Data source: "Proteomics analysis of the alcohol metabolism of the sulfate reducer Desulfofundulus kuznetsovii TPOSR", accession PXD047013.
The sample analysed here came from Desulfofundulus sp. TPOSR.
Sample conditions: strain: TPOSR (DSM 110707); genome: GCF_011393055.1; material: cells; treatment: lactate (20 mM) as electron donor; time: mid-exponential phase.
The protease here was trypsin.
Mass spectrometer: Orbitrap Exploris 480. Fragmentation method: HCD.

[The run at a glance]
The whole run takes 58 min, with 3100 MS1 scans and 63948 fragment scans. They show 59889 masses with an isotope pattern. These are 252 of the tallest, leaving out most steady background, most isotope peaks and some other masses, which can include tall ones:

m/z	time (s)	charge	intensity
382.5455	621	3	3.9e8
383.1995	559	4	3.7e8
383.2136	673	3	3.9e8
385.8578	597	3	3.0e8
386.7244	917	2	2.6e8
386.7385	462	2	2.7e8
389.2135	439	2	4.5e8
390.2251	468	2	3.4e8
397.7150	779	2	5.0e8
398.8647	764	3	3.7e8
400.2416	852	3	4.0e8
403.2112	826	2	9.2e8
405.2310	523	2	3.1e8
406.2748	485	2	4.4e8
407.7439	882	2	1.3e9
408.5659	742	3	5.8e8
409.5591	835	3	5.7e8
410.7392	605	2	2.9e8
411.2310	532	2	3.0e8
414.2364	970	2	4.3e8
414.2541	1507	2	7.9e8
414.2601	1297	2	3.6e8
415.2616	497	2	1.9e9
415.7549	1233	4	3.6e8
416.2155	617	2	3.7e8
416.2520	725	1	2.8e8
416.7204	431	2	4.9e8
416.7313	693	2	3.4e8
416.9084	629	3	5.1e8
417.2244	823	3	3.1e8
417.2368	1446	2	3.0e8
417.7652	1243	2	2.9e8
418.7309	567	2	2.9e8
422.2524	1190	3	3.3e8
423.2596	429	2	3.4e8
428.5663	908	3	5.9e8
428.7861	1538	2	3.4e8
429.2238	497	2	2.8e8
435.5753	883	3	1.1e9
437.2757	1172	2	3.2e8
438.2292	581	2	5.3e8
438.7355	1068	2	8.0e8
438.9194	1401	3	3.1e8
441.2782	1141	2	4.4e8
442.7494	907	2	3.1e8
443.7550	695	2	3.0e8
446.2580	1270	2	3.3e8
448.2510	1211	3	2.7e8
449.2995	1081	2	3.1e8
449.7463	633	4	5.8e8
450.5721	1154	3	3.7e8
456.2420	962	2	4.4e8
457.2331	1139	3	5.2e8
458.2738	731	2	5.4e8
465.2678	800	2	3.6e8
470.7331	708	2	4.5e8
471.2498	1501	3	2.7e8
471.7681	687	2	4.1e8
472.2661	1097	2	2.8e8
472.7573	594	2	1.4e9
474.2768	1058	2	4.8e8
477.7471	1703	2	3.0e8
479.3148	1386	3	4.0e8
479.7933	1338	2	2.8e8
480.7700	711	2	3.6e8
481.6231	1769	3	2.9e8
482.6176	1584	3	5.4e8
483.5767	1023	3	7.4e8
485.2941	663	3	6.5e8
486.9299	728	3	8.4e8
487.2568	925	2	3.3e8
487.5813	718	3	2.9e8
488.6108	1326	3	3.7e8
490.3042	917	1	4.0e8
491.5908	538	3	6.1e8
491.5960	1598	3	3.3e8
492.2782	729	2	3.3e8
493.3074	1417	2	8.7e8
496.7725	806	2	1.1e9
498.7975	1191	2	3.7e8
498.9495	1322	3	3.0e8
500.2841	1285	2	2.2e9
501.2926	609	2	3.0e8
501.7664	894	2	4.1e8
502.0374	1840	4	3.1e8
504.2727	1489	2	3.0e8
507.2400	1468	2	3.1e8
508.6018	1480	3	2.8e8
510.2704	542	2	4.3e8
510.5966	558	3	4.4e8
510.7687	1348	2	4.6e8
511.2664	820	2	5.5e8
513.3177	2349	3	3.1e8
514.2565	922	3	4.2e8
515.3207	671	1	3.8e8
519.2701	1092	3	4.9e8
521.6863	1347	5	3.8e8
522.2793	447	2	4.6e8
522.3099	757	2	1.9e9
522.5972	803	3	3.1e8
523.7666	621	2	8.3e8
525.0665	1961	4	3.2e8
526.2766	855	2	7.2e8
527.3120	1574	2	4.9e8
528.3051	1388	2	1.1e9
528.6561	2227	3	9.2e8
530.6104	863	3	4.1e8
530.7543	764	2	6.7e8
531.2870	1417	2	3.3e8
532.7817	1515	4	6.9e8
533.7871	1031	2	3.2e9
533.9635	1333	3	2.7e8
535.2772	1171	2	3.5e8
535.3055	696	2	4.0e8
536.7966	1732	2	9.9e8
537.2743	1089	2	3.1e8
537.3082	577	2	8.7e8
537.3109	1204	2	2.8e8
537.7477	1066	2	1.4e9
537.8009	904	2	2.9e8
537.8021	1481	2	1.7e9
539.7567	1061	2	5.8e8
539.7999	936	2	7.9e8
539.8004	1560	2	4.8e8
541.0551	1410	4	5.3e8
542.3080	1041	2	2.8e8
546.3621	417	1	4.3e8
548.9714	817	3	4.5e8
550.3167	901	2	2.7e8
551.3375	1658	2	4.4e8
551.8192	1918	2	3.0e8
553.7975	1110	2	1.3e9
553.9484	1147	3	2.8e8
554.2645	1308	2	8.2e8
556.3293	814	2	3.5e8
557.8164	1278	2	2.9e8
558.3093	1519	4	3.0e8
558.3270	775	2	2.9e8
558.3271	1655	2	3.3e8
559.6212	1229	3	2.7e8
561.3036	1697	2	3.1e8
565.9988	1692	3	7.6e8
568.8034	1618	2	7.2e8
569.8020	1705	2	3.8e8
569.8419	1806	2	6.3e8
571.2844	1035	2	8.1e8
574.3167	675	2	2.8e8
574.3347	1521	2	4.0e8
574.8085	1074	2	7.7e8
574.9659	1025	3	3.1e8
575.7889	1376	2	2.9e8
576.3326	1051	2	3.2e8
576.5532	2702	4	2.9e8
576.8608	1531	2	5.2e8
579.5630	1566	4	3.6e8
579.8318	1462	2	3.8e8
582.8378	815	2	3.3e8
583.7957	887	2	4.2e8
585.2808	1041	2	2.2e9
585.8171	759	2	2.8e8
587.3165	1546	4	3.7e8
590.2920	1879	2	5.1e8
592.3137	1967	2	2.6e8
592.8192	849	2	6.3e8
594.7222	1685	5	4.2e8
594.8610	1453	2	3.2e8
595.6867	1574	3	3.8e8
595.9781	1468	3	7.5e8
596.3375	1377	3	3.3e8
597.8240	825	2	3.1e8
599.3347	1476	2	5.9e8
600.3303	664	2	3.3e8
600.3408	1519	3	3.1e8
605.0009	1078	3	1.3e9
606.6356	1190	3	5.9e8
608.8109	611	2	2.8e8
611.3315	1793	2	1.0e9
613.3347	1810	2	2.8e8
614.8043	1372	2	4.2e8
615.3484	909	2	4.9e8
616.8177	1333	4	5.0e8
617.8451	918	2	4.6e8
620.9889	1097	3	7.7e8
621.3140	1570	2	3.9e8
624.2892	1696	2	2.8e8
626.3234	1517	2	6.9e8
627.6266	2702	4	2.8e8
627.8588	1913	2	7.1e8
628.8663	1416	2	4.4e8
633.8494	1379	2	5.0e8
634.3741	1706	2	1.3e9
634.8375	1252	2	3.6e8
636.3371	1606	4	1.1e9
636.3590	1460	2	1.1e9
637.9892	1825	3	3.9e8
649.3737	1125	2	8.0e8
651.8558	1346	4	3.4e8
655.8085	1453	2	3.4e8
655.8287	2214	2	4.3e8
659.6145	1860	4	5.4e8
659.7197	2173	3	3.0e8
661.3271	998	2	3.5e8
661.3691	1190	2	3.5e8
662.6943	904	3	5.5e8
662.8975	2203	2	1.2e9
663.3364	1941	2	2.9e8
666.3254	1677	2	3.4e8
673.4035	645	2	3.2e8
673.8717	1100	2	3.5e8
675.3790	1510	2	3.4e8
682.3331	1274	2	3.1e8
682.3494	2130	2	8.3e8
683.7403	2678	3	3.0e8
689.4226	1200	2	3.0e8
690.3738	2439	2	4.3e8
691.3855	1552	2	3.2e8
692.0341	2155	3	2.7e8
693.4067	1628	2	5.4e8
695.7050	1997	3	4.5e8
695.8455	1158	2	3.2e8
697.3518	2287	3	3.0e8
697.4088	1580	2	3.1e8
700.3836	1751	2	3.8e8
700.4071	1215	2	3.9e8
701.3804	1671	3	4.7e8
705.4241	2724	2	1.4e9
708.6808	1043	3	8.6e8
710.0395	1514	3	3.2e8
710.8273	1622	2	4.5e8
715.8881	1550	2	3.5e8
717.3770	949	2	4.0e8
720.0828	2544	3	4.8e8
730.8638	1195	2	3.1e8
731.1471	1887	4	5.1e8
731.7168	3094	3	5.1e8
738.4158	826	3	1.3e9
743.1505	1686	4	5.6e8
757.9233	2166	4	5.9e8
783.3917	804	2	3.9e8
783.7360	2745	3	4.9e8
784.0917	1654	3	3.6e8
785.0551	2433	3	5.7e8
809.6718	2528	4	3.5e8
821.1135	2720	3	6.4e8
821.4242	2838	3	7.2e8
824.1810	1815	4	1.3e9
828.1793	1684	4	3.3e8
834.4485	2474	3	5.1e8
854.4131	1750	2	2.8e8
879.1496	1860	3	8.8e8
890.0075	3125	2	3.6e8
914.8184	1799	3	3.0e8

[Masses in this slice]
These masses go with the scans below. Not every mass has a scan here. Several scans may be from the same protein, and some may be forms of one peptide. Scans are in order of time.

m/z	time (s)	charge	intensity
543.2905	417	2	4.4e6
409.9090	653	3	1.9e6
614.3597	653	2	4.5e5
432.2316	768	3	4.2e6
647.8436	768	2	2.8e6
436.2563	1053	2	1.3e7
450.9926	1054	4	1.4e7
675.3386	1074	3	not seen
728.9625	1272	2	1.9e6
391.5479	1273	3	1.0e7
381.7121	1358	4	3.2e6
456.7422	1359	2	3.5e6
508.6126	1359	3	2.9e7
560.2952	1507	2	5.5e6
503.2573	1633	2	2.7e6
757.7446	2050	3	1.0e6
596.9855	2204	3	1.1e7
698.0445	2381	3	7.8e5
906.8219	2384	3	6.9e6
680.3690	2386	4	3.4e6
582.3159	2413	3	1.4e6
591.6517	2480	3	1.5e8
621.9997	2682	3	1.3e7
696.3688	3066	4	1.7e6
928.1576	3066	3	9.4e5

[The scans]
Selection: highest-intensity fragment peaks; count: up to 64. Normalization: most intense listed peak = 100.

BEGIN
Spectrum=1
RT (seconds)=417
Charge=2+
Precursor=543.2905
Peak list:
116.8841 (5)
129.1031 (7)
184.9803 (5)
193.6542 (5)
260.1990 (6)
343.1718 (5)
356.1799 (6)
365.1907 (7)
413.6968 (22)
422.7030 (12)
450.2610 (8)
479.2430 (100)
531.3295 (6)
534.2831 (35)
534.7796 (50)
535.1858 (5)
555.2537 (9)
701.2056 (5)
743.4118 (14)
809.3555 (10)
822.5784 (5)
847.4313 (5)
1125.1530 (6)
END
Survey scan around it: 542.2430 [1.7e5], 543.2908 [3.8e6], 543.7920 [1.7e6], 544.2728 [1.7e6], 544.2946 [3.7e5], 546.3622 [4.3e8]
Ranking:
- GERPDRDLK	99%
From: Imidazolonepropionase (SAMN02745219_02645, A0A1M6JLM3, Desulfofundulus thermosubterraneus)
Assigned peaks: 260.1990 y2+; 531.3295 y4+; 743.4118 y6+; 450.2610 y7++; 343.1718 b3+; 555.2537 b5+; 356.1799 b6++; 413.6968 b7++; 129.1031 y1-H2O+; 809.3555 b7-NH3+; 534.2831 precursor-H2O++; 534.7796 precursor-NH3++

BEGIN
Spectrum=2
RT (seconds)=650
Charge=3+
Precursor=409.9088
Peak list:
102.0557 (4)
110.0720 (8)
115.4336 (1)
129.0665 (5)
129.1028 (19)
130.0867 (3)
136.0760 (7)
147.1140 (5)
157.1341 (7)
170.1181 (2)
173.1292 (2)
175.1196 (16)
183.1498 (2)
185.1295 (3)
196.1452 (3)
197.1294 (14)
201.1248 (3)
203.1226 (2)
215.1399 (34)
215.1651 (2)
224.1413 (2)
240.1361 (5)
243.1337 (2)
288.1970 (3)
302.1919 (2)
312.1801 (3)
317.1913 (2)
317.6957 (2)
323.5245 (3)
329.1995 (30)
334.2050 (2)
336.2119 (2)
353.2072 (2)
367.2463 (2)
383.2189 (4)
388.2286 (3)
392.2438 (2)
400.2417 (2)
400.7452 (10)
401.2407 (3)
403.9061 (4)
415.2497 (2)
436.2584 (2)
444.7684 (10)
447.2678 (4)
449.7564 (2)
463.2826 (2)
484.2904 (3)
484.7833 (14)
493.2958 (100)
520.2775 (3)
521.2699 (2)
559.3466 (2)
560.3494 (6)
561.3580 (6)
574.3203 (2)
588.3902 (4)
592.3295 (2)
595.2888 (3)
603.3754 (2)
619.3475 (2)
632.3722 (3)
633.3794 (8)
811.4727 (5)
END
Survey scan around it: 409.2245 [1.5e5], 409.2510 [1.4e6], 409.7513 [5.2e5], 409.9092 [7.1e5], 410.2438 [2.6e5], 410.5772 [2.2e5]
Ranking:
- EIPLRVHAHR	99%
From: Imidazolonepropionase (SAMN02745219_02645, A0A1M6JLM3, Desulfofundulus thermosubterraneus)
Assigned peaks: 175.1196 y1+; 312.1801 y2+; 383.2189 y3+; 520.2775 y4+; 619.3475 y5+; 388.2286 y6++; 444.7684 y7++; 493.2958 y8++; 329.1995 y8+++; 243.1337 b2+; 436.2584 y7-NH3++; 484.7833 y8-NH3++; 102.0557 a1+; 215.1399 a2+; 403.9061 precursor-H2O+++; 367.2463 int(PLR); 603.3754 int(PLRVH); 110.0720 immonium H

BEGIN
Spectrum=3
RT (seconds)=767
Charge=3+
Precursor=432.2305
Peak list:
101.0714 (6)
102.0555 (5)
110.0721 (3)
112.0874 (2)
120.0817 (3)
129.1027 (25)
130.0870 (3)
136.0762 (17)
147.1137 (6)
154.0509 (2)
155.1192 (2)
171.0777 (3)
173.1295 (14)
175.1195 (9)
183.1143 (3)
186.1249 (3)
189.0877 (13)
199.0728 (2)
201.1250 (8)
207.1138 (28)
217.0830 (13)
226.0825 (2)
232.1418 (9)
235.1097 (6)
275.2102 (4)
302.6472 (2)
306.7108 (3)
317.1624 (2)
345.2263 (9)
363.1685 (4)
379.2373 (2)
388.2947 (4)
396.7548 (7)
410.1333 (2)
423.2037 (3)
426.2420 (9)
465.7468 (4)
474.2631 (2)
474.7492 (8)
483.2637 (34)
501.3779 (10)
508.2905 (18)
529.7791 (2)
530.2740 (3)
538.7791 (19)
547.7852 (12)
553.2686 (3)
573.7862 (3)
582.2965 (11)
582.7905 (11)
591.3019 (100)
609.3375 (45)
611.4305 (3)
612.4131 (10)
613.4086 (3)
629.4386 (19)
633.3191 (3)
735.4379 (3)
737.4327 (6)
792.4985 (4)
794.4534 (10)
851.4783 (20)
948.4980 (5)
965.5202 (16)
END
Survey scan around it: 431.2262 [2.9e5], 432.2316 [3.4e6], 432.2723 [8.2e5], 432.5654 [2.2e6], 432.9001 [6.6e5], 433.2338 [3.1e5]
Ranking:
- ISENGGKTYLGR	99%
From: 2-isopropylmalate synthase (leuA, A0A1M6E579, Desulfofundulus thermosubterraneus)
Assigned peaks: 175.1195 y1+; 232.1418 y2+; 345.2263 y3+; 508.2905 y4+; 609.3375 y5+; 737.4327 y6+; 794.4534 y7+; 851.4783 y8+; 426.2420 y8++; 965.5202 y9+; 483.2637 y9++; 547.7852 y10++; 591.3019 y11++; 201.1250 b2+; 948.4980 y9-NH3+; 474.2631 y9-H2O++; 474.7492 y9-NH3++; 538.7791 y10-H2O++; 582.2965 y11-H2O++; 582.7905 y11-NH3++; 183.1143 b2-H2O+; 173.1295 a2+; 186.1249 int(GK); 189.0877 int(SE-CO); 199.0728 int(SE-H2O); 217.0830 int(SE); 102.0555 immonium E; 112.0874 immonium R-NH3; 136.0762 immonium Y

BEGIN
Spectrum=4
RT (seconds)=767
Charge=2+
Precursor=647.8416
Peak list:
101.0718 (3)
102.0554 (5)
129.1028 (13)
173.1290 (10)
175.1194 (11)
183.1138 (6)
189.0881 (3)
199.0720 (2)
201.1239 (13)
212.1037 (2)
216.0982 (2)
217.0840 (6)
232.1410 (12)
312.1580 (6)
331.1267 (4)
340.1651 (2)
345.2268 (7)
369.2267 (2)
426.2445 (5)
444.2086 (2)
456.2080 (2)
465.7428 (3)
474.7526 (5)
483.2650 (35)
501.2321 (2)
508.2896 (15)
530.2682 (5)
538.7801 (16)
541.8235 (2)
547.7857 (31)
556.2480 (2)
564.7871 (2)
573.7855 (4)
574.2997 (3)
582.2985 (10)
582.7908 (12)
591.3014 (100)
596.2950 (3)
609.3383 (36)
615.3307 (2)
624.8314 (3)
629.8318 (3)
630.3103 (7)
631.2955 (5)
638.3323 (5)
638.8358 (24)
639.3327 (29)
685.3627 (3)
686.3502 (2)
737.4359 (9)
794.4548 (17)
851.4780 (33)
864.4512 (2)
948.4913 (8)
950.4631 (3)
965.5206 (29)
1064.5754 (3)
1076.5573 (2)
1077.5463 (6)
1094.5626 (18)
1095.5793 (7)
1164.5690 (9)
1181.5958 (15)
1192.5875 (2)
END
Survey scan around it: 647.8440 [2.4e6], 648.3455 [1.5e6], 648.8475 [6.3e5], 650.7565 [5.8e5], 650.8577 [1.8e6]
Same neutral mass as scan 3, at another charge and at about the same time. The peaks in common include that scan's y6+, y7+, y8+, y8++, y9+, y9++, y10++ and y11++.
Ranking:
- ISENGGKTYLGR	99%
From: 2-isopropylmalate synthase (leuA, A0A1M6E579, Desulfofundulus thermosubterraneus)
Assigned peaks: 175.1194 y1+; 232.1410 y2+; 345.2268 y3+; 508.2896 y4+; 609.3383 y5+; 737.4359 y6+; 794.4548 y7+; 851.4780 y8+; 426.2445 y8++; 965.5206 y9+; 483.2650 y9++; 1094.5626 y10+; 547.7857 y10++; 1181.5958 y11+; 591.3014 y11++; 201.1239 b2+; 444.2086 b4+; 501.2321 b5+; 686.3502 b7+; 950.4631 b9+; 948.4913 y9-NH3+; 474.7526 y9-NH3++; 1076.5573 y10-H2O+; 1077.5463 y10-NH3+; 538.7801 y10-H2O++; 1164.5690 y11-NH3+; 582.2985 y11-H2O++; 582.7908 y11-NH3++; 183.1138 b2-H2O+; 312.1580 b3-H2O+; 173.1290 a2+; 638.8358 precursor-H2O++; 639.3327 precursor-NH3++; 189.0881 int(SE-CO); 199.0720 int(SE-H2O); 217.0840 int(SE); 331.1267 int(SEN); 102.0554 immonium E

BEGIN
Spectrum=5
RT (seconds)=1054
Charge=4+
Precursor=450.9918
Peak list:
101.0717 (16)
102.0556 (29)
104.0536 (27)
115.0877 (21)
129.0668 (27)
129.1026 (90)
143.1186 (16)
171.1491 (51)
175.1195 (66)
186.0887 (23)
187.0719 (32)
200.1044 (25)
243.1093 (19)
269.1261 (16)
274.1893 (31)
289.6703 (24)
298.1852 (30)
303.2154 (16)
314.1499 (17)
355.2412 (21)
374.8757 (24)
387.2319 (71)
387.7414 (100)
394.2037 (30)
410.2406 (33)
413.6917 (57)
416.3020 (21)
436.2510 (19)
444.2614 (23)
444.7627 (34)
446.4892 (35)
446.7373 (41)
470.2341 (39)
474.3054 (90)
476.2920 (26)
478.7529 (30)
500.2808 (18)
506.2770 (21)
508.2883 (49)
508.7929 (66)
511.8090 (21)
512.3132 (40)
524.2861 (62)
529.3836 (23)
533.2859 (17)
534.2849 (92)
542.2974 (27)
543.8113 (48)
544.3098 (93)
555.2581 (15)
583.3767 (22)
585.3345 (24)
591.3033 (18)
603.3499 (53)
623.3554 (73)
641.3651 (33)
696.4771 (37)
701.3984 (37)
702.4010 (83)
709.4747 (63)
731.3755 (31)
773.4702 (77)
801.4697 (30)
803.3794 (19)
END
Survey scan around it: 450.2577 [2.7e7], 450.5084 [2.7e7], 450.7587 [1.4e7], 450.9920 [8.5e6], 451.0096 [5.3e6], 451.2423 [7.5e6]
Ranking:
- GERPDRDLKMESLVR	99%
From: Imidazolonepropionase (SAMN02745219_02645, A0A1M6JLM3, Desulfofundulus thermosubterraneus)
Assigned peaks: 175.1195 y1+; 274.1893 y2+; 474.3054 y4+; 603.3499 y5+; 187.0719 b2+; 555.2581 b5+; 413.6917 b7++; 470.2341 b8++; 534.2849 b9++; 585.3345 y5-H2O+; 269.1261 b5-H2O++; 446.4892 precursor-H2O++++; 446.7373 precursor-NH3++++; 102.0556 immonium E; 104.0536 immonium M

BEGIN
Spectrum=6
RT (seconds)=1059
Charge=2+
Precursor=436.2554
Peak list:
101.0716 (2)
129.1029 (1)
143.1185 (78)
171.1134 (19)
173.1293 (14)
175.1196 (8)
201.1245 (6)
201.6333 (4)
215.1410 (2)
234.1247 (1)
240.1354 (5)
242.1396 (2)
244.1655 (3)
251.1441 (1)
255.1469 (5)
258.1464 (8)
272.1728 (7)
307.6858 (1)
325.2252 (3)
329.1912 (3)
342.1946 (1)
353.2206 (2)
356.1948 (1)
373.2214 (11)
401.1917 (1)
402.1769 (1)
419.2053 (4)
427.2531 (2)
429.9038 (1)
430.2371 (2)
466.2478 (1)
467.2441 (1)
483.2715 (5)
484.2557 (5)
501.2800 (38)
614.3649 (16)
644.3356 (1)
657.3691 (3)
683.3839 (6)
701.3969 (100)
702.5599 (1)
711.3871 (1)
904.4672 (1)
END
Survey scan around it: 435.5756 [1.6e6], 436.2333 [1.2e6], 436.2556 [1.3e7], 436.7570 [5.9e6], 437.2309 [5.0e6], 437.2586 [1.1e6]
Ranking:
- GISLQTPR	99%
From: Imidazolonepropionase (SAMN02745219_02645, A0A1M6JLM3, Desulfofundulus thermosubterraneus)
Assigned peaks: 175.1196 y1+; 272.1728 y2+; 373.2214 y3+; 501.2800 y4+; 251.1441 y4++; 614.3649 y5+; 307.6858 y5++; 701.3969 y6+; 171.1134 b2+; 258.1464 b3+; 255.1469 y2-NH3+; 356.1948 y3-NH3+; 483.2715 y4-H2O+; 484.2557 y4-NH3+; 242.1396 y4-H2O++; 683.3839 y6-H2O+; 342.1946 y6-H2O++; 240.1354 b3-H2O+; 353.2206 b4-H2O+; 143.1185 a2+; 427.2531 precursor-H2O++; 173.1293 int(IS-CO); 201.1245 int(IS); 101.0716 immonium Q

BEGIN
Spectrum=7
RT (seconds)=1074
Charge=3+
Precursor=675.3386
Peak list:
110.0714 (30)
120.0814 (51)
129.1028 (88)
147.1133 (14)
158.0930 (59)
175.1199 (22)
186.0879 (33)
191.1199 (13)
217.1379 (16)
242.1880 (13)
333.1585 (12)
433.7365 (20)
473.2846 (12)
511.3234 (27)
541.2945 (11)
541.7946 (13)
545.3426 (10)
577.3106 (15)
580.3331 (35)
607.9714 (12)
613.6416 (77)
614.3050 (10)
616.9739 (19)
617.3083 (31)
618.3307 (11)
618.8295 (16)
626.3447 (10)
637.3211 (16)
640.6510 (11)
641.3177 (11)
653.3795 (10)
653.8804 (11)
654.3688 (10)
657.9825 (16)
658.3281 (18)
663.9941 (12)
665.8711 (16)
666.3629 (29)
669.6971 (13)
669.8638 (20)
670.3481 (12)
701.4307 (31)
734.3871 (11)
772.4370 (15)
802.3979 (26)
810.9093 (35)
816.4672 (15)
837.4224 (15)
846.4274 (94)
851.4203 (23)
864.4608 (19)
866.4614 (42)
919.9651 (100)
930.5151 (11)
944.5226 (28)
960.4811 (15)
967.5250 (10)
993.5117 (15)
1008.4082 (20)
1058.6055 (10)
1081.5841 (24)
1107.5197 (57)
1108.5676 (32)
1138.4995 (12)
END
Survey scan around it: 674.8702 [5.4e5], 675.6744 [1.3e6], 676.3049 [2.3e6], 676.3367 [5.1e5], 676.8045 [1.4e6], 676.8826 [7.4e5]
Ranking:
- NAFAH(+15.99)ESGIHQDGVLKER	90%
From: 2-isopropylmalate synthase (leuA, A0A1M6E579, Desulfofundulus thermosubterraneus)
Assigned peaks: 175.1199 y1+; 545.3426 y4+; 701.4307 y6+; 816.4672 y7+; 944.5226 y8+; 1081.5841 y9+; 541.2945 y9++; 626.3447 y11++; 669.8638 y12++; 734.3871 y13++; 810.9093 y14++; 846.4274 y15++; 919.9651 y16++; 613.6416 y16+++; 637.3211 y17+++; 186.0879 b2+; 333.1585 b3+; 802.3979 y14-NH3++; 837.4224 y15-H2O++; 158.0930 a2+; 242.1880 int(LK); 110.0714 immonium H; 120.0814 immonium F; 541.7946 y9++ isotope

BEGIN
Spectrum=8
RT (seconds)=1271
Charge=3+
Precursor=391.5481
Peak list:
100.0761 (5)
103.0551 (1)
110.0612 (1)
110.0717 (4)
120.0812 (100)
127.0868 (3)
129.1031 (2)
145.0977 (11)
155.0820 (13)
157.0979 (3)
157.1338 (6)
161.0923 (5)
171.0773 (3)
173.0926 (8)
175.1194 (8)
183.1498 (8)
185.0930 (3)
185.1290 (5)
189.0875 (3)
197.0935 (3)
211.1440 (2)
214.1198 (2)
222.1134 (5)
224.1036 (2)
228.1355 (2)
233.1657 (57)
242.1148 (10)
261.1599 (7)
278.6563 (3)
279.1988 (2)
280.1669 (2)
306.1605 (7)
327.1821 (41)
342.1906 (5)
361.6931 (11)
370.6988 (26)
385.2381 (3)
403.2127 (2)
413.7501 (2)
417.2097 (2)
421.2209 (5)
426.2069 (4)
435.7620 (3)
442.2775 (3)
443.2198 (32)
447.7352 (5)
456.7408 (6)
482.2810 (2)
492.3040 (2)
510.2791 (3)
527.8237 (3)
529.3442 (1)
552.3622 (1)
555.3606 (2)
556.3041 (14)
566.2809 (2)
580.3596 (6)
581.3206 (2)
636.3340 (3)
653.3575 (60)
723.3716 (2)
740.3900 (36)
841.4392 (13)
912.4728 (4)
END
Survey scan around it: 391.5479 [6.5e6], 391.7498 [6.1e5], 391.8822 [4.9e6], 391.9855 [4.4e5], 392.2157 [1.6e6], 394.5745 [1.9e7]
Ranking:
- FIATSPIHMR	99%
From: 2-isopropylmalate synthase (leuA, A0A1M6E579, Desulfofundulus thermosubterraneus)
Assigned peaks: 175.1194 y1+; 306.1605 y2+; 443.2198 y3+; 222.1134 y3++; 556.3041 y4+; 278.6563 y4++; 653.3575 y5+; 327.1821 y5++; 740.3900 y6+; 370.6988 y6++; 841.4392 y7+; 421.2209 y7++; 912.4728 y8+; 456.7408 y8++; 261.1599 b2+; 636.3340 y5-NH3+; 361.6931 y6-H2O++; 447.7352 y8-H2O++; 233.1657 a2+; 145.0977 int(AT-CO); 155.0820 int(AT-H2O); 157.0979 int(SP-CO); 157.1338 int(IA-CO); 161.0923 int(TS-CO); 171.0773 int(TS-H2O); 173.0926 int(AT); 183.1498 int(PI-CO); 185.0930 int(SP); 185.1290 int(IA); 189.0875 int(TS); 211.1440 int(PI); 110.0717 immonium H; 120.0812 immonium F

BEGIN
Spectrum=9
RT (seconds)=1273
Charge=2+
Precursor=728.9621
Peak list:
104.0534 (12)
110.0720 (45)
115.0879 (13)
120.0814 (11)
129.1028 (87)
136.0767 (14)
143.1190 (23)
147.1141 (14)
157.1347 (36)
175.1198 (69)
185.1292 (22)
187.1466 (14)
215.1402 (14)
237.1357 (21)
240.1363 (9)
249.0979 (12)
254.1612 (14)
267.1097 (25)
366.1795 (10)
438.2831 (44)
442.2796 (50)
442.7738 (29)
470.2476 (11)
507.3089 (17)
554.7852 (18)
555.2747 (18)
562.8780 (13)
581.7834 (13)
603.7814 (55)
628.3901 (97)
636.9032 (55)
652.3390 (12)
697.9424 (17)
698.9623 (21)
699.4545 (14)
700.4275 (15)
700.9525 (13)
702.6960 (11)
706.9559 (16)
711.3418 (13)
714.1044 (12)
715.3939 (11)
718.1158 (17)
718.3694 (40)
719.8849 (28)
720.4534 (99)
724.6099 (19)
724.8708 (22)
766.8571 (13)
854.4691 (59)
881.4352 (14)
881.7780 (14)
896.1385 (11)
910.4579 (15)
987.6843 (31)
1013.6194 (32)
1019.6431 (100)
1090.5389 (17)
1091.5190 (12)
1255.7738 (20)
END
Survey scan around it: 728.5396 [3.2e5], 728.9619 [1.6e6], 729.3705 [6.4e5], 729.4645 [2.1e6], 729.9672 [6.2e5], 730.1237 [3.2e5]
Ranking:
- LAPRPLLIIHGTR	40%
From: Putative redox protein (SAMN02745219_00379, A0A1M6BCE9, Desulfofundulus thermosubterraneus), if the peptide is right
Assigned peaks: 175.1198 y1+; 470.2476 y4+; 1019.6431 y9+; 636.9032 y11++; 185.1292 b2+; 438.2831 b4+; 987.6843 b9+; 562.8780 b10++; 1255.7738 y11-NH3+; 628.3901 y11-NH3++; 157.1347 a2+; 720.4534 precursor-NH3++; 110.0720 immonium H

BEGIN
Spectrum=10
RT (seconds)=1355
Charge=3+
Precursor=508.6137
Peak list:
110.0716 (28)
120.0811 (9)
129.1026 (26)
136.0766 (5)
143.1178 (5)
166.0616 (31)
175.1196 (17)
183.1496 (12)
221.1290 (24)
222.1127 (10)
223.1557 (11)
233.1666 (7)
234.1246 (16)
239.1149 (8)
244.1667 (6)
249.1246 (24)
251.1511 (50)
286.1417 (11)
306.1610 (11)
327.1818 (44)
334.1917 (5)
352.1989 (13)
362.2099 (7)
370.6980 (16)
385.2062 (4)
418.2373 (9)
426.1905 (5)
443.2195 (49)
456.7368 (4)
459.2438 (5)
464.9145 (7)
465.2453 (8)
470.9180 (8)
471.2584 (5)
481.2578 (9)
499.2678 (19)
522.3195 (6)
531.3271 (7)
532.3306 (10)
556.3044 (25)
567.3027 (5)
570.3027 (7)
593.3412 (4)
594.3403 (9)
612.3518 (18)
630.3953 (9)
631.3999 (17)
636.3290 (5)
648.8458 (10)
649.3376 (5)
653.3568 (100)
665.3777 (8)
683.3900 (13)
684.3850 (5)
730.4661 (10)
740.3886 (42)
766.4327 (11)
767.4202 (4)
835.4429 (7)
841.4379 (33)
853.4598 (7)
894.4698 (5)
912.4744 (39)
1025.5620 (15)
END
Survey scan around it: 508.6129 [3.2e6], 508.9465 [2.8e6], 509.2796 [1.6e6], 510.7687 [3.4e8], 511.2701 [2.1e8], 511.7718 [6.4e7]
Compared with scan 8, this peptide measures about 351.20 Da heavier. Recurring here: scan 8's y4+, y5+, y5++, y6+, y6++, y7+, y8+ and y8++. Moved by the same mass: scan 8's b2+ to 612.3518 (b5+ here).
Ranking:
- IHTFIATSPIHMR	99%
From: 2-isopropylmalate synthase (leuA, A0A1M6E579, Desulfofundulus thermosubterraneus)
Assigned peaks: 175.1196 y1+; 306.1610 y2+; 443.2195 y3+; 222.1127 y3++; 556.3044 y4+; 653.3568 y5+; 327.1818 y5++; 740.3886 y6+; 370.6980 y6++; 841.4379 y7+; 912.4744 y8+; 456.7368 y8++; 1025.5620 y9+; 470.9180 y12+++; 251.1511 b2+; 352.1989 b3+; 499.2678 b4+; 612.3518 b5+; 683.3900 b6+; 426.1905 y3-NH3+; 636.3290 y5-NH3+; 894.4698 y8-H2O+; 334.1917 b3-H2O+; 481.2578 b4-H2O+; 594.3403 b5-H2O+; 665.3777 b6-H2O+; 766.4327 b7-H2O+; 853.4598 b8-H2O+; 223.1557 a2+; 221.1290 int(TF-CO); 239.1149 int(HT); 249.1246 int(TF); 362.2099 int(TFI); 110.0716 immonium H; 120.0811 immonium F
Probably co-isolated: ADVVVIGVSR, charge 2, m/z 507.80; its peaks: 286.1417 b3+; 385.2062 b4+; 531.3271 y5+; 630.3953 y6+

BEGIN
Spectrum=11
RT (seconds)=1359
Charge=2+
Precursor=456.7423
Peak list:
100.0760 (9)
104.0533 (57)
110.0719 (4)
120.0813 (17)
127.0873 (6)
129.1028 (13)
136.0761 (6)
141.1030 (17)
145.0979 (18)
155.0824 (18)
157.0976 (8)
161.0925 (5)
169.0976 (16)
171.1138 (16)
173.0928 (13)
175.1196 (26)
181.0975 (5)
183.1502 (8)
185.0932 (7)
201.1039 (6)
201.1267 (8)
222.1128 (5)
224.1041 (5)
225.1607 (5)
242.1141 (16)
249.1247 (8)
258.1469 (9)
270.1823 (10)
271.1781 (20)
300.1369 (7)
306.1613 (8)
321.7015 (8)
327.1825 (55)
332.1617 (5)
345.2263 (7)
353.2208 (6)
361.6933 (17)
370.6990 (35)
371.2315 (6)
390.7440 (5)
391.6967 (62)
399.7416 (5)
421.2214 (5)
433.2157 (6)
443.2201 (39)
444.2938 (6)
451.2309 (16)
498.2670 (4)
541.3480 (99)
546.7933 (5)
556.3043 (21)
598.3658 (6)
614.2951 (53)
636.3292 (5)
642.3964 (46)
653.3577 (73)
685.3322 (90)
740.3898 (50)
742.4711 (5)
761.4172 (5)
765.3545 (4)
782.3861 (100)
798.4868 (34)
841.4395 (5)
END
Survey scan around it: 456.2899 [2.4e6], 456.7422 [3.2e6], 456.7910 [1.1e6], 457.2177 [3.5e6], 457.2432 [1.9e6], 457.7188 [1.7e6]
Against scan 8, the neutral mass is about 260.15 Da lighter. Recurring here: scan 8's y3+, y4+, y5+, y5++, y6+, y6++, y7+ and y7++.
Ranking:
- ATSPIHMR	99%
From: 2-isopropylmalate synthase (leuA, A0A1M6E579, Desulfofundulus thermosubterraneus)
Assigned peaks: 175.1196 y1+; 306.1613 y2+; 443.2201 y3+; 556.3043 y4+; 653.3577 y5+; 327.1825 y5++; 740.3898 y6+; 370.6990 y6++; 841.4395 y7+; 421.2214 y7++; 173.0928 b2+; 636.3292 y5-NH3+; 361.6933 y6-H2O++; 155.0824 b2-H2O+; 242.1141 b3-H2O+; 145.0979 a2+; 104.0533 immonium M; 110.0719 immonium H

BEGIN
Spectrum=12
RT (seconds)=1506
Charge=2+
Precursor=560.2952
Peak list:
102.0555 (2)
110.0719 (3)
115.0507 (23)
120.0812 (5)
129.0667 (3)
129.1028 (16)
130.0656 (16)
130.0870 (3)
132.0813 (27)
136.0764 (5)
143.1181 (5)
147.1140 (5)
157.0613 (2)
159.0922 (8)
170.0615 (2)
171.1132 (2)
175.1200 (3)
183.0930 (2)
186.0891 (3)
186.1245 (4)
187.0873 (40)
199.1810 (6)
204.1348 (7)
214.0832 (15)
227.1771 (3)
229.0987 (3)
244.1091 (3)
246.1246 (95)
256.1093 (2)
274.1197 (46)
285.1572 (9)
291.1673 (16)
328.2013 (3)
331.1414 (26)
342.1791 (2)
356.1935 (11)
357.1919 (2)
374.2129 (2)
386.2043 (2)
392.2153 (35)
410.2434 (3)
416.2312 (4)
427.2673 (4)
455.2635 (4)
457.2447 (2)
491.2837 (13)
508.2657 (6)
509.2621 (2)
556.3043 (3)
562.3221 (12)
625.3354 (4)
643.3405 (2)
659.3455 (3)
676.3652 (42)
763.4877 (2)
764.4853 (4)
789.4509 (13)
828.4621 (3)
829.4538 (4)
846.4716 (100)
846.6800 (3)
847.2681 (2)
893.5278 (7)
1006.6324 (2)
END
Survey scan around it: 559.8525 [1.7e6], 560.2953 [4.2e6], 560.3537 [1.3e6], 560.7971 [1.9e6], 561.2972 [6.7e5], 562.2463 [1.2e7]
Ranking:
- SWGINAVTSGK	99%
From: 2-isopropylmalate synthase (leuA, A0A1M6E579, Desulfofundulus thermosubterraneus)
Assigned peaks: 147.1140 y1+; 204.1348 y2+; 291.1673 y3+; 392.2153 y4+; 491.2837 y5+; 562.3221 y6+; 676.3652 y7+; 789.4509 y8+; 846.4716 y9+; 274.1197 b2+; 331.1414 b3+; 129.1028 y1-H2O+; 130.0870 y1-NH3+; 186.1245 y2-H2O+; 828.4621 y9-H2O+; 508.2657 y10-NH3++; 256.1093 b2-H2O+; 246.1246 a2+; 143.1181 int(GI-CO); 171.1132 int(GI); 186.0891 int(NA); 244.1091 int(WG); 285.1572 int(GIN); 356.1935 int(GINA); 357.1919 int(WGI); 386.2043 int(NAVT); 159.0922 immonium W

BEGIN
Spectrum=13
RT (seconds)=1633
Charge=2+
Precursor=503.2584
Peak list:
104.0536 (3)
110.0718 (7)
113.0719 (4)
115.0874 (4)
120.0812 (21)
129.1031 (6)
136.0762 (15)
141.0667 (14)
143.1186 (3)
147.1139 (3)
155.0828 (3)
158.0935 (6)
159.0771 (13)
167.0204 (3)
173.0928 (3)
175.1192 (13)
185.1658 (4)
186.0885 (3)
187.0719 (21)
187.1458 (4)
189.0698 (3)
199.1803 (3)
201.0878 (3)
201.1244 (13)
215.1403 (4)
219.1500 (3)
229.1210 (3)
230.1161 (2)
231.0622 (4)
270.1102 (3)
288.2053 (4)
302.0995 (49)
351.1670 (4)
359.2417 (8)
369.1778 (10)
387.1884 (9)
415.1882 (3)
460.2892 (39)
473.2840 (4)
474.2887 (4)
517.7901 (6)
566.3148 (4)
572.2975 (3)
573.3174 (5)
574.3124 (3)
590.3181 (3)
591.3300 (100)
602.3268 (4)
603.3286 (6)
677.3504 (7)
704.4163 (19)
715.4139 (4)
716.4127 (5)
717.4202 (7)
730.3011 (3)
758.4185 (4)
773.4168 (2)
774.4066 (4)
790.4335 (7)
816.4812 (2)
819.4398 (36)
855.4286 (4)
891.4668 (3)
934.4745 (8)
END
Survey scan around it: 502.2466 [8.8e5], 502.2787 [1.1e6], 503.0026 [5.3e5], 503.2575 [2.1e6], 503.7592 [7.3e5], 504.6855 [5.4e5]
Ranking:
- ADDIMTALR	99%
From: Imidazolonepropionase (SAMN02745219_02645, A0A1M6JLM3, Desulfofundulus thermosubterraneus)
Assigned peaks: 175.1192 y1+; 288.2053 y2+; 359.2417 y3+; 460.2892 y4+; 591.3300 y5+; 704.4163 y6+; 819.4398 y7+; 934.4745 y8+; 187.0719 b2+; 302.0995 b3+; 415.1882 b4+; 158.0935 y1-NH3+; 573.3174 y5-H2O+; 159.0771 a2+; 387.1884 a4+; 155.0828 int(TA-H2O); 173.0928 int(TA); 201.1244 int(DI-CO); 229.1210 int(DI); 231.0622 int(DD); 104.0536 immonium M

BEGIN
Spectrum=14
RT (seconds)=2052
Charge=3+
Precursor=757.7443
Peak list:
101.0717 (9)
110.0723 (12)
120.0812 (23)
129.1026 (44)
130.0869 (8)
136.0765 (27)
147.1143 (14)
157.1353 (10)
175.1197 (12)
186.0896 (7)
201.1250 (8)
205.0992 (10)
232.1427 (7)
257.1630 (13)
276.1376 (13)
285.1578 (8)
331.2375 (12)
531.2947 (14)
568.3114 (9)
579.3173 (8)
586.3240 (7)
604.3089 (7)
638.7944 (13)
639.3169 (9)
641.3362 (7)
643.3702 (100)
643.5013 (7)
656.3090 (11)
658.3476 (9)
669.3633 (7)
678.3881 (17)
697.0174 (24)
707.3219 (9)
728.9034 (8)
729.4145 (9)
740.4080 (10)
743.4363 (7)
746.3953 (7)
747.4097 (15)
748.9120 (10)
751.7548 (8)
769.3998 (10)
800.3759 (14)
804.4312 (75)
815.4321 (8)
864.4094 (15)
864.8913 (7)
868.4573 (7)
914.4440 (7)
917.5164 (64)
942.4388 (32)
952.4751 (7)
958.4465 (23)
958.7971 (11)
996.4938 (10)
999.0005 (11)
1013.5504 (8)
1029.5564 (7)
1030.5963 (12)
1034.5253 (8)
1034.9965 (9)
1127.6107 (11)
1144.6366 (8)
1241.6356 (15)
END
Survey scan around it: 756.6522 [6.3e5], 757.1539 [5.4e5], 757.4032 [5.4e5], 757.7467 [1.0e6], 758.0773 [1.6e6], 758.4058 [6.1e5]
Ranking:
- AGGVTTVATGPGSANIIGGEMVALK	90%
From: Imidazolonepropionase (SAMN02745219_02645, A0A1M6JLM3, Desulfofundulus thermosubterraneus)
Assigned peaks: 147.1143 y1+; 331.2375 y3+; 747.4097 y7+; 804.4312 y8+; 917.5164 y9+; 1030.5963 y10+; 1144.6366 y11+; 728.9034 y15++; 186.0896 b3+; 285.1578 b4+; 586.3240 b7+; 815.4321 b10+; 1241.6356 b15+; 129.1026 y1-H2O+; 130.0869 y1-NH3+; 729.4145 y7-H2O+; 1127.6107 y11-NH3+; 748.9120 y16-NH3++; 568.3114 b7-H2O+; 740.4080 b9-H2O+; 101.0717 a2+; 257.1630 a4+; 751.7548 precursor-H2O+++

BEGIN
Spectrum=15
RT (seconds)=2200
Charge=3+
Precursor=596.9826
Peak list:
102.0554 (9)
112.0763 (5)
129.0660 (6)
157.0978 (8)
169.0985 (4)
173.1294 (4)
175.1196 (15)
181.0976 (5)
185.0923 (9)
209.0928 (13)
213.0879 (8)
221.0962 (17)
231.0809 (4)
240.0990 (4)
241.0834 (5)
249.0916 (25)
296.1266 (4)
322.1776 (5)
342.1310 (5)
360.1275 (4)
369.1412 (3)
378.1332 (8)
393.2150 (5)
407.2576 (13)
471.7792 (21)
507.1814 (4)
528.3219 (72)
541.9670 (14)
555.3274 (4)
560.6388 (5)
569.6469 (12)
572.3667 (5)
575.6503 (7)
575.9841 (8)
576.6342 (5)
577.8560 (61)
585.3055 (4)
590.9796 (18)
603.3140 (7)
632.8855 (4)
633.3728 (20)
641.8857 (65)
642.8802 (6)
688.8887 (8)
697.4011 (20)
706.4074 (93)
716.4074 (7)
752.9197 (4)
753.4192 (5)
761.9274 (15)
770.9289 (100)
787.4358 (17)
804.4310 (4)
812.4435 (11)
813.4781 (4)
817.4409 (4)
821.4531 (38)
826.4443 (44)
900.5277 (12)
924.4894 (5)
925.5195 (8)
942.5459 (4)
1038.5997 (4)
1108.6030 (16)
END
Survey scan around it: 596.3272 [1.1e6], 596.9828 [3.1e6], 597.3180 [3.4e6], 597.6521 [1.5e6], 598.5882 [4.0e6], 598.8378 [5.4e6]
Ranking: no confident match

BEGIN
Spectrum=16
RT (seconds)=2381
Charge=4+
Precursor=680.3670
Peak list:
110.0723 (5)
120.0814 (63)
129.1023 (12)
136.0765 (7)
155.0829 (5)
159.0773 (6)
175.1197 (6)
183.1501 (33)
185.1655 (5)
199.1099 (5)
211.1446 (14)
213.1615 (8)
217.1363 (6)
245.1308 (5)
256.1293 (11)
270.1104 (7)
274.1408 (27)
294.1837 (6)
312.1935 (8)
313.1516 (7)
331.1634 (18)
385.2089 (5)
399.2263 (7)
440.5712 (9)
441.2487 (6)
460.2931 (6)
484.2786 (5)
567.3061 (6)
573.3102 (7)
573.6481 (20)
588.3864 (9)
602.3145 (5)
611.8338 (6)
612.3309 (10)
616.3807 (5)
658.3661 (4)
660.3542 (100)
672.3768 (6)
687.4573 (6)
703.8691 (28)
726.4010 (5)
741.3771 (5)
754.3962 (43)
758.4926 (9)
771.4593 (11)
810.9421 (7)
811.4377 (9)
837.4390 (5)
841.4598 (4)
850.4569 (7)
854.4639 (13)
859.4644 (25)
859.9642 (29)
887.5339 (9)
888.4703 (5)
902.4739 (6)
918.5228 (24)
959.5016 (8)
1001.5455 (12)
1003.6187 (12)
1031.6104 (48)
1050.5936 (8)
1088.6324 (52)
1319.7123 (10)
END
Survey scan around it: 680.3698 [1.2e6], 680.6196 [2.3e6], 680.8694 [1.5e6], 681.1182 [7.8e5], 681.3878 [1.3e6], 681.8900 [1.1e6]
Ranking:
- LGVDVIEAGFPITSPGDYEAVKTIAR	99%
From: 2-isopropylmalate synthase (leuA, A0A1M6E579, Desulfofundulus thermosubterraneus)
Assigned peaks: 175.1197 y1+; 460.2931 y4+; 588.3864 y5+; 687.4573 y6+; 758.4926 y7+; 887.5339 y8+; 1050.5936 y9+; 611.8338 y11++; 1319.7123 y12+; 660.3542 y12++; 440.5712 y12+++; 703.8691 y13++; 754.3962 y14++; 810.9421 y15++; 859.4644 y16++; 573.3102 y16+++; 385.2089 b4+; 484.2786 b5+; 726.4010 b7+; 854.4639 b9+; 1001.5455 b10+; 850.4569 y16-H2O++; 155.0829 int(PG); 183.1501 int(PI-CO); 185.1655 int(VI-CO); 211.1446 int(PI); 213.1615 int(VI); 217.1363 int(FP-CO); 245.1308 int(FP); 270.1104 int(PGD); 294.1837 int(PIT-H2O); 312.1935 int(PIT); 399.2263 int(PITS); 120.0814 immonium F; 136.0765 immonium Y; 811.4377 y15++ isotope; 859.9642 y16++ isotope

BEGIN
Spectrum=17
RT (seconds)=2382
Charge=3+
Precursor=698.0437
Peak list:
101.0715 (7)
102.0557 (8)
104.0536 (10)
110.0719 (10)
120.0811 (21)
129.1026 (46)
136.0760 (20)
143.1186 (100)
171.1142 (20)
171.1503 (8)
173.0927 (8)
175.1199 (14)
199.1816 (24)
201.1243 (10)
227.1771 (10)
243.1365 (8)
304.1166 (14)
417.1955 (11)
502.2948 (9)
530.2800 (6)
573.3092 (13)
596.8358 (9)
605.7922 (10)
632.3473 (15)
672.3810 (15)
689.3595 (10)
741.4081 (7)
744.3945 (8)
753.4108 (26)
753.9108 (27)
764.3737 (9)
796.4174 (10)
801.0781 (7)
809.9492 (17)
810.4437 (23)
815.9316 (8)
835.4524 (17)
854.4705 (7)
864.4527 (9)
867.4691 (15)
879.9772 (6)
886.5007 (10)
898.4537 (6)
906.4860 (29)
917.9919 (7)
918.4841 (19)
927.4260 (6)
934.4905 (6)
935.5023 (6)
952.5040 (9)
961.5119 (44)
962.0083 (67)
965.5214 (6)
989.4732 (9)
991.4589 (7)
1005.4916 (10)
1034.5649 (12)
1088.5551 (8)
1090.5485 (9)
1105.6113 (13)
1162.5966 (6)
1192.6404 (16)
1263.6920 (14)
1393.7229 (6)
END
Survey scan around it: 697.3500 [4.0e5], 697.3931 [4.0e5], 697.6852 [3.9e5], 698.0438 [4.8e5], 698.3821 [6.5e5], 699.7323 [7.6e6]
Ranking:
- GISTDILEASAKAYVNAVNR	99%
From: 2-isopropylmalate synthase (leuA, A0A1M6E579, Desulfofundulus thermosubterraneus)
Assigned peaks: 175.1199 y1+; 573.3092 y5+; 672.3810 y6+; 835.4524 y7+; 906.4860 y8+; 1034.5649 y9+; 1105.6113 y10+; 1192.6404 y11+; 596.8358 y11++; 1263.6920 y12+; 632.3473 y12++; 753.4108 y14++; 809.9492 y15++; 867.4691 y16++; 917.9919 y17++; 961.5119 y18++; 171.1142 b2+; 744.3945 y14-H2O++; 952.5040 y18-H2O++; 143.1186 a2+; 199.1816 int(IL-CO); 201.1243 int(IS); 227.1771 int(IL); 243.1365 int(LE); 304.1166 int(STD); 102.0557 immonium E; 136.0760 immonium Y; 753.9108 y14++ isotope; 810.4437 y15++ isotope; 962.0083 y18++ isotope

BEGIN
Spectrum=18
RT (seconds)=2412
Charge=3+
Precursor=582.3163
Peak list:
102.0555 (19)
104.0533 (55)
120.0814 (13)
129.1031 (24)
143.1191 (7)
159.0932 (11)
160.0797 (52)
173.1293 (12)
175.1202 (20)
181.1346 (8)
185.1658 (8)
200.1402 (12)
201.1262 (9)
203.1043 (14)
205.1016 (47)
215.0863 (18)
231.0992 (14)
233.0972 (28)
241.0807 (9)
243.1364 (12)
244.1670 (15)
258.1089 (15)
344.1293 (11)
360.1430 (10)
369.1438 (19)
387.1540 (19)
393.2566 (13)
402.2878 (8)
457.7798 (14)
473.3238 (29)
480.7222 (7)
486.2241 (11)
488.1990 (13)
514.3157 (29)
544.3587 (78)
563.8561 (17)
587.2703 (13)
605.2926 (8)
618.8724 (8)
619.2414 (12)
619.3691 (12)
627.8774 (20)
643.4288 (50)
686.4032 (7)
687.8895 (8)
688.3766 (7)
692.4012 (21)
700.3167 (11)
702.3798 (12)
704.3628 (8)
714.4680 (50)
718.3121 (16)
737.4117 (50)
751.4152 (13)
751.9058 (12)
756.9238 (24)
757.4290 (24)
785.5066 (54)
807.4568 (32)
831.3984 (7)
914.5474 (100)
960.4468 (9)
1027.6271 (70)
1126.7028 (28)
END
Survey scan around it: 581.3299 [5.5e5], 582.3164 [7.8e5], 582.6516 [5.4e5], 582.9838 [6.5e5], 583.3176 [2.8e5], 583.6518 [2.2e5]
Ranking:
- MTEEQVIEAAVAAVKR	99%
From: 2-isopropylmalate synthase (leuA, A0A1M6E579, Desulfofundulus thermosubterraneus)
Assigned peaks: 175.1202 y1+; 402.2878 y3+; 473.3238 y4+; 544.3587 y5+; 643.4288 y6+; 714.4680 y7+; 785.5066 y8+; 393.2566 y8++; 914.5474 y9+; 457.7798 y9++; 1027.6271 y10+; 514.3157 y10++; 1126.7028 y11+; 563.8561 y11++; 627.8774 y12++; 692.4012 y13++; 756.9238 y14++; 807.4568 y15++; 233.0972 b2+; 619.2414 b5+; 718.3121 b6+; 831.3984 b7+; 960.4468 b8+; 618.8724 y12-H2O++; 619.3691 y12-NH3++; 215.0863 b2-H2O+; 344.1293 b3-H2O+; 205.1016 a2+; 203.1043 int(TE-CO); 231.0992 int(TE); 243.1364 int(IE); 258.1089 int(EQ); 360.1430 int(TEE); 369.1438 int(EEQ-H2O); 387.1540 int(EEQ); 486.2241 int(EEQV); 488.1990 int(TEEQ); 102.0555 immonium E; 104.0533 immonium M; 757.4290 y14++ isotope

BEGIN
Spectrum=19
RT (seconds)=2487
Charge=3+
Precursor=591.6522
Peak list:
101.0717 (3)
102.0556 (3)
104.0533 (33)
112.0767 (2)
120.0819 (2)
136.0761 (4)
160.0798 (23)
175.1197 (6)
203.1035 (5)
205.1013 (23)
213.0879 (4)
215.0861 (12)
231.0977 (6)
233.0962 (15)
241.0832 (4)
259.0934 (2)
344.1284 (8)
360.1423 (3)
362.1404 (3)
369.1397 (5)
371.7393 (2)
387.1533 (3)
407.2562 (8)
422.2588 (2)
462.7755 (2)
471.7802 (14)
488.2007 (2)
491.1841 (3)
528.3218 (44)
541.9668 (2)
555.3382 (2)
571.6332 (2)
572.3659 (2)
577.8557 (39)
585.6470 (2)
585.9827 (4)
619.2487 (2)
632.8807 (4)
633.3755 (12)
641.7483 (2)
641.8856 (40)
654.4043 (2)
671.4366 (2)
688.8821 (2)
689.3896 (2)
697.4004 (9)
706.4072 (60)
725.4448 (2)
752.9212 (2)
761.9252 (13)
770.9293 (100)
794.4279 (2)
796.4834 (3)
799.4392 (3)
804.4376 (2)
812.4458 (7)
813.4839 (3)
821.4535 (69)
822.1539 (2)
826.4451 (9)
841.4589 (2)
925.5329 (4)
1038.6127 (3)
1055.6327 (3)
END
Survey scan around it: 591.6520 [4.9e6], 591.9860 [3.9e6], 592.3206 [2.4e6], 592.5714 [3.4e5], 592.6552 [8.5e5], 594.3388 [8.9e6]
Ranking: unknown

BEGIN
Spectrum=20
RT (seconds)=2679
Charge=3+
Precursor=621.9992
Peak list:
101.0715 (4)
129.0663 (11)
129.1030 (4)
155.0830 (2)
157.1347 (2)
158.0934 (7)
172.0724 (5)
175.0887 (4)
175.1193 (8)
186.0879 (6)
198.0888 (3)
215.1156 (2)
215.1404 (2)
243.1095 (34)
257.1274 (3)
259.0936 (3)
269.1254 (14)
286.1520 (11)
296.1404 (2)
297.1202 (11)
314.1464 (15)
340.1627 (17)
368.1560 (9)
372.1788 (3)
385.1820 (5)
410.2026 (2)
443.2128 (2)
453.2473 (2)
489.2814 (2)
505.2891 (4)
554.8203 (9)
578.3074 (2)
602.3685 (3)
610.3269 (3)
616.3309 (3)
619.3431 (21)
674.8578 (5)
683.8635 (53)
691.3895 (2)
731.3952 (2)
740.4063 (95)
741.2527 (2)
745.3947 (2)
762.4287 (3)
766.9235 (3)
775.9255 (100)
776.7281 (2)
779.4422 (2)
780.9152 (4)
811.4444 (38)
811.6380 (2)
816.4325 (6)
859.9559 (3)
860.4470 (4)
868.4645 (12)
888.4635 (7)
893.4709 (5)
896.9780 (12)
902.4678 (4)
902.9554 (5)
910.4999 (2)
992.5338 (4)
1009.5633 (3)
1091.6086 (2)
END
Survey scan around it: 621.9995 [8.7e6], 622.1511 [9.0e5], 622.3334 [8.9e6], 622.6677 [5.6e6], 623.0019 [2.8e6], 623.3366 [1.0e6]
Ranking:
- AGNAALEEVVMALYTRR	99%
From: 2-isopropylmalate synthase (leuA, A0A1M6E579, Desulfofundulus thermosubterraneus)
Assigned peaks: 175.1193 y1+; 910.4999 y7+; 1009.5633 y8+; 505.2891 y8++; 554.8203 y9++; 619.3431 y10++; 683.8635 y11++; 740.4063 y12++; 775.9255 y13++; 811.4444 y14++; 868.4645 y15++; 896.9780 y16++; 129.0663 b2+; 243.1095 b3+; 314.1464 b4+; 385.1820 b5+; 158.0934 y1-NH3+; 578.3074 y4-NH3+; 691.3895 y5-NH3+; 762.4287 y6-NH3+; 893.4709 y7-NH3+; 992.5338 y8-NH3+; 1091.6086 y9-NH3+; 674.8578 y11-H2O++; 731.3952 y12-H2O++; 766.9235 y13-H2O++; 859.9559 y15-NH3++; 888.4635 y16-NH3++; 296.1404 b4-H2O+; 297.1202 b4-NH3+; 368.1560 b5-NH3+; 101.0715 a2+; 215.1156 a3+; 286.1520 a4+; 172.0724 int(GN); 186.0879 int(NA); 257.1274 int(NAA); 259.0936 int(EE); 372.1788 int(LEE); 443.2128 int(ALEE)

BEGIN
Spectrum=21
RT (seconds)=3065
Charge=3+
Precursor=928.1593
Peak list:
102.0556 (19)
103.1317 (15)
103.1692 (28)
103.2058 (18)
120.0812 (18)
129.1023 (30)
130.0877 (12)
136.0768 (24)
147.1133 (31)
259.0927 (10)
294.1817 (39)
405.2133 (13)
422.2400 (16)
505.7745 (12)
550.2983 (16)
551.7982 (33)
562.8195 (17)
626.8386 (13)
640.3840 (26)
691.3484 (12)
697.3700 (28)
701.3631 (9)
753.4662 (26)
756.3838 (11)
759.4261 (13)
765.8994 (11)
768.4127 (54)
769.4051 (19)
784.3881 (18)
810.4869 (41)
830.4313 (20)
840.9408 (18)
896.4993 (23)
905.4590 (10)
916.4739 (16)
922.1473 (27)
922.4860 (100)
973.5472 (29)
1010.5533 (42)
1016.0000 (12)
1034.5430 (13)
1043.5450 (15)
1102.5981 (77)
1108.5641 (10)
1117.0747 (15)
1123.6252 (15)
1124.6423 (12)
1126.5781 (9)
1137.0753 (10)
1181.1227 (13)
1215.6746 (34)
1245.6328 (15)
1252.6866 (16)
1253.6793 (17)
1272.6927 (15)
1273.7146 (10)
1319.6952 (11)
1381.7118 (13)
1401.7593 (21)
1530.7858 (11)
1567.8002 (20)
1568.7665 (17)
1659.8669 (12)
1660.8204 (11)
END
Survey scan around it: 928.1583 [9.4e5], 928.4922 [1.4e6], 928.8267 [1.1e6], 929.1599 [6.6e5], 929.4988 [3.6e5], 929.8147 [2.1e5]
Ranking:
- QRLLELGYELGEEELNKAFQQFK	98%
From: 2-isopropylmalate synthase (leuA, A0A1M6E579, Desulfofundulus thermosubterraneus)
Assigned peaks: 147.1133 y1+; 294.1817 y2+; 422.2400 y3+; 550.2983 y4+; 697.3700 y5+; 768.4127 y6+; 896.4993 y7+; 1010.5533 y8+; 505.7745 y8++; 1123.6252 y9+; 1252.6866 y10+; 626.8386 y10++; 1381.7118 y11+; 691.3484 y11++; 1567.8002 y13+; 784.3881 y13++; 840.9408 y14++; 905.4590 y15++; 640.3840 b5+; 753.4662 b6+; 810.4869 b7+; 973.5472 b8+; 1102.5981 b9+; 551.7982 b9++; 1215.6746 b10+; 1272.6927 b11+; 1401.7593 b12+; 701.3631 b12++; 1530.7858 b13+; 765.8994 b13++; 830.4313 b14++; 1043.5450 b18++; 1117.0747 b19++; 1181.1227 b20++; 129.1023 y1-H2O+; 130.0877 y1-NH3+; 405.2133 y3-NH3+; 1034.5430 b18-H2O++; 1108.5641 b19-NH3++; 922.1473 precursor-H2O+++; 922.4860 precursor-NH3+++; 259.0927 int(EE); 102.0556 immonium E; 120.0812 immonium F; 136.0768 immonium Y; 1253.6793 y10+ isotope

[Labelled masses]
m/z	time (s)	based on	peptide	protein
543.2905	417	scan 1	GERPDRDLK	Imidazolonepropionase (A0A1M6JLM3)
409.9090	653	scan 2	EIPLRVHAHR	Imidazolonepropionase (A0A1M6JLM3)
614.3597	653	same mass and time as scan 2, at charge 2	EIPLRVHAHR	Imidazolonepropionase (A0A1M6JLM3)
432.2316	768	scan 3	ISENGGKTYLGR	leuA
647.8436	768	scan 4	ISENGGKTYLGR	leuA
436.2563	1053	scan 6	GISLQTPR	Imidazolonepropionase (A0A1M6JLM3)
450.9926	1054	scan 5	GERPDRDLKMESLVR	Imidazolonepropionase (A0A1M6JLM3)
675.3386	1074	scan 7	NAFAH(+15.99)ESGIHQDGVLKER	leuA
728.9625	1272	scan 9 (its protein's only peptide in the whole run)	LAPRPLLIIHGTR (only a guess)	Putative redox protein (A0A1M6BCE9), if the peptide is right (rests on one peptide)
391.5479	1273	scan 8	FIATSPIHMR	leuA
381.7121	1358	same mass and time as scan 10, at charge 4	IHTFIATSPIHMR	leuA
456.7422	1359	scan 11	ATSPIHMR	leuA
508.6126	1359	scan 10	IHTFIATSPIHMR	leuA
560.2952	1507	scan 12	SWGINAVTSGK	leuA
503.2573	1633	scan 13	ADDIMTALR	Imidazolonepropionase (A0A1M6JLM3)
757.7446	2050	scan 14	AGGVTTVATGPGSANIIGGEMVALK	Imidazolonepropionase (A0A1M6JLM3)
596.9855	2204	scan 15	no label	-
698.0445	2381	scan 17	GISTDILEASAKAYVNAVNR	leuA
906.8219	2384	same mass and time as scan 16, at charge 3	LGVDVIEAGFPITSPGDYEAVKTIAR	leuA
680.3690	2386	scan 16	LGVDVIEAGFPITSPGDYEAVKTIAR	leuA
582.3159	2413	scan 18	MTEEQVIEAAVAAVKR	leuA
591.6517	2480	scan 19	no label	-
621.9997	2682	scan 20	AGNAALEEVVMALYTRR	leuA
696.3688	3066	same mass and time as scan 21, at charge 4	QRLLELGYELGEEELNKAFQQFK	leuA
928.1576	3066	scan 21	QRLLELGYELGEEELNKAFQQFK	leuA

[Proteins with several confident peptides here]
- Scans 1, 2, 5, 6, 13 and 14: 6 peptides of Imidazolonepropionase (SAMN02745219_02645, A0A1M6JLM3, Desulfofundulus thermosubterraneus). These scans cover residues 106-130, 198-212, 217-235 and 282-289 of its 388 residues.
- Scans 3, 4, 7, 8, 10, 11, 12, 16, 17, 18, 20 and 21: 11 peptides of 2-isopropylmalate synthase (leuA, A0A1M6E579, Desulfofundulus thermosubterraneus). These scans cover residues 38-63, 96-108, 113-128, 236-252, 291-308, 339-361, 447-457 and 467-498 of its 514 residues.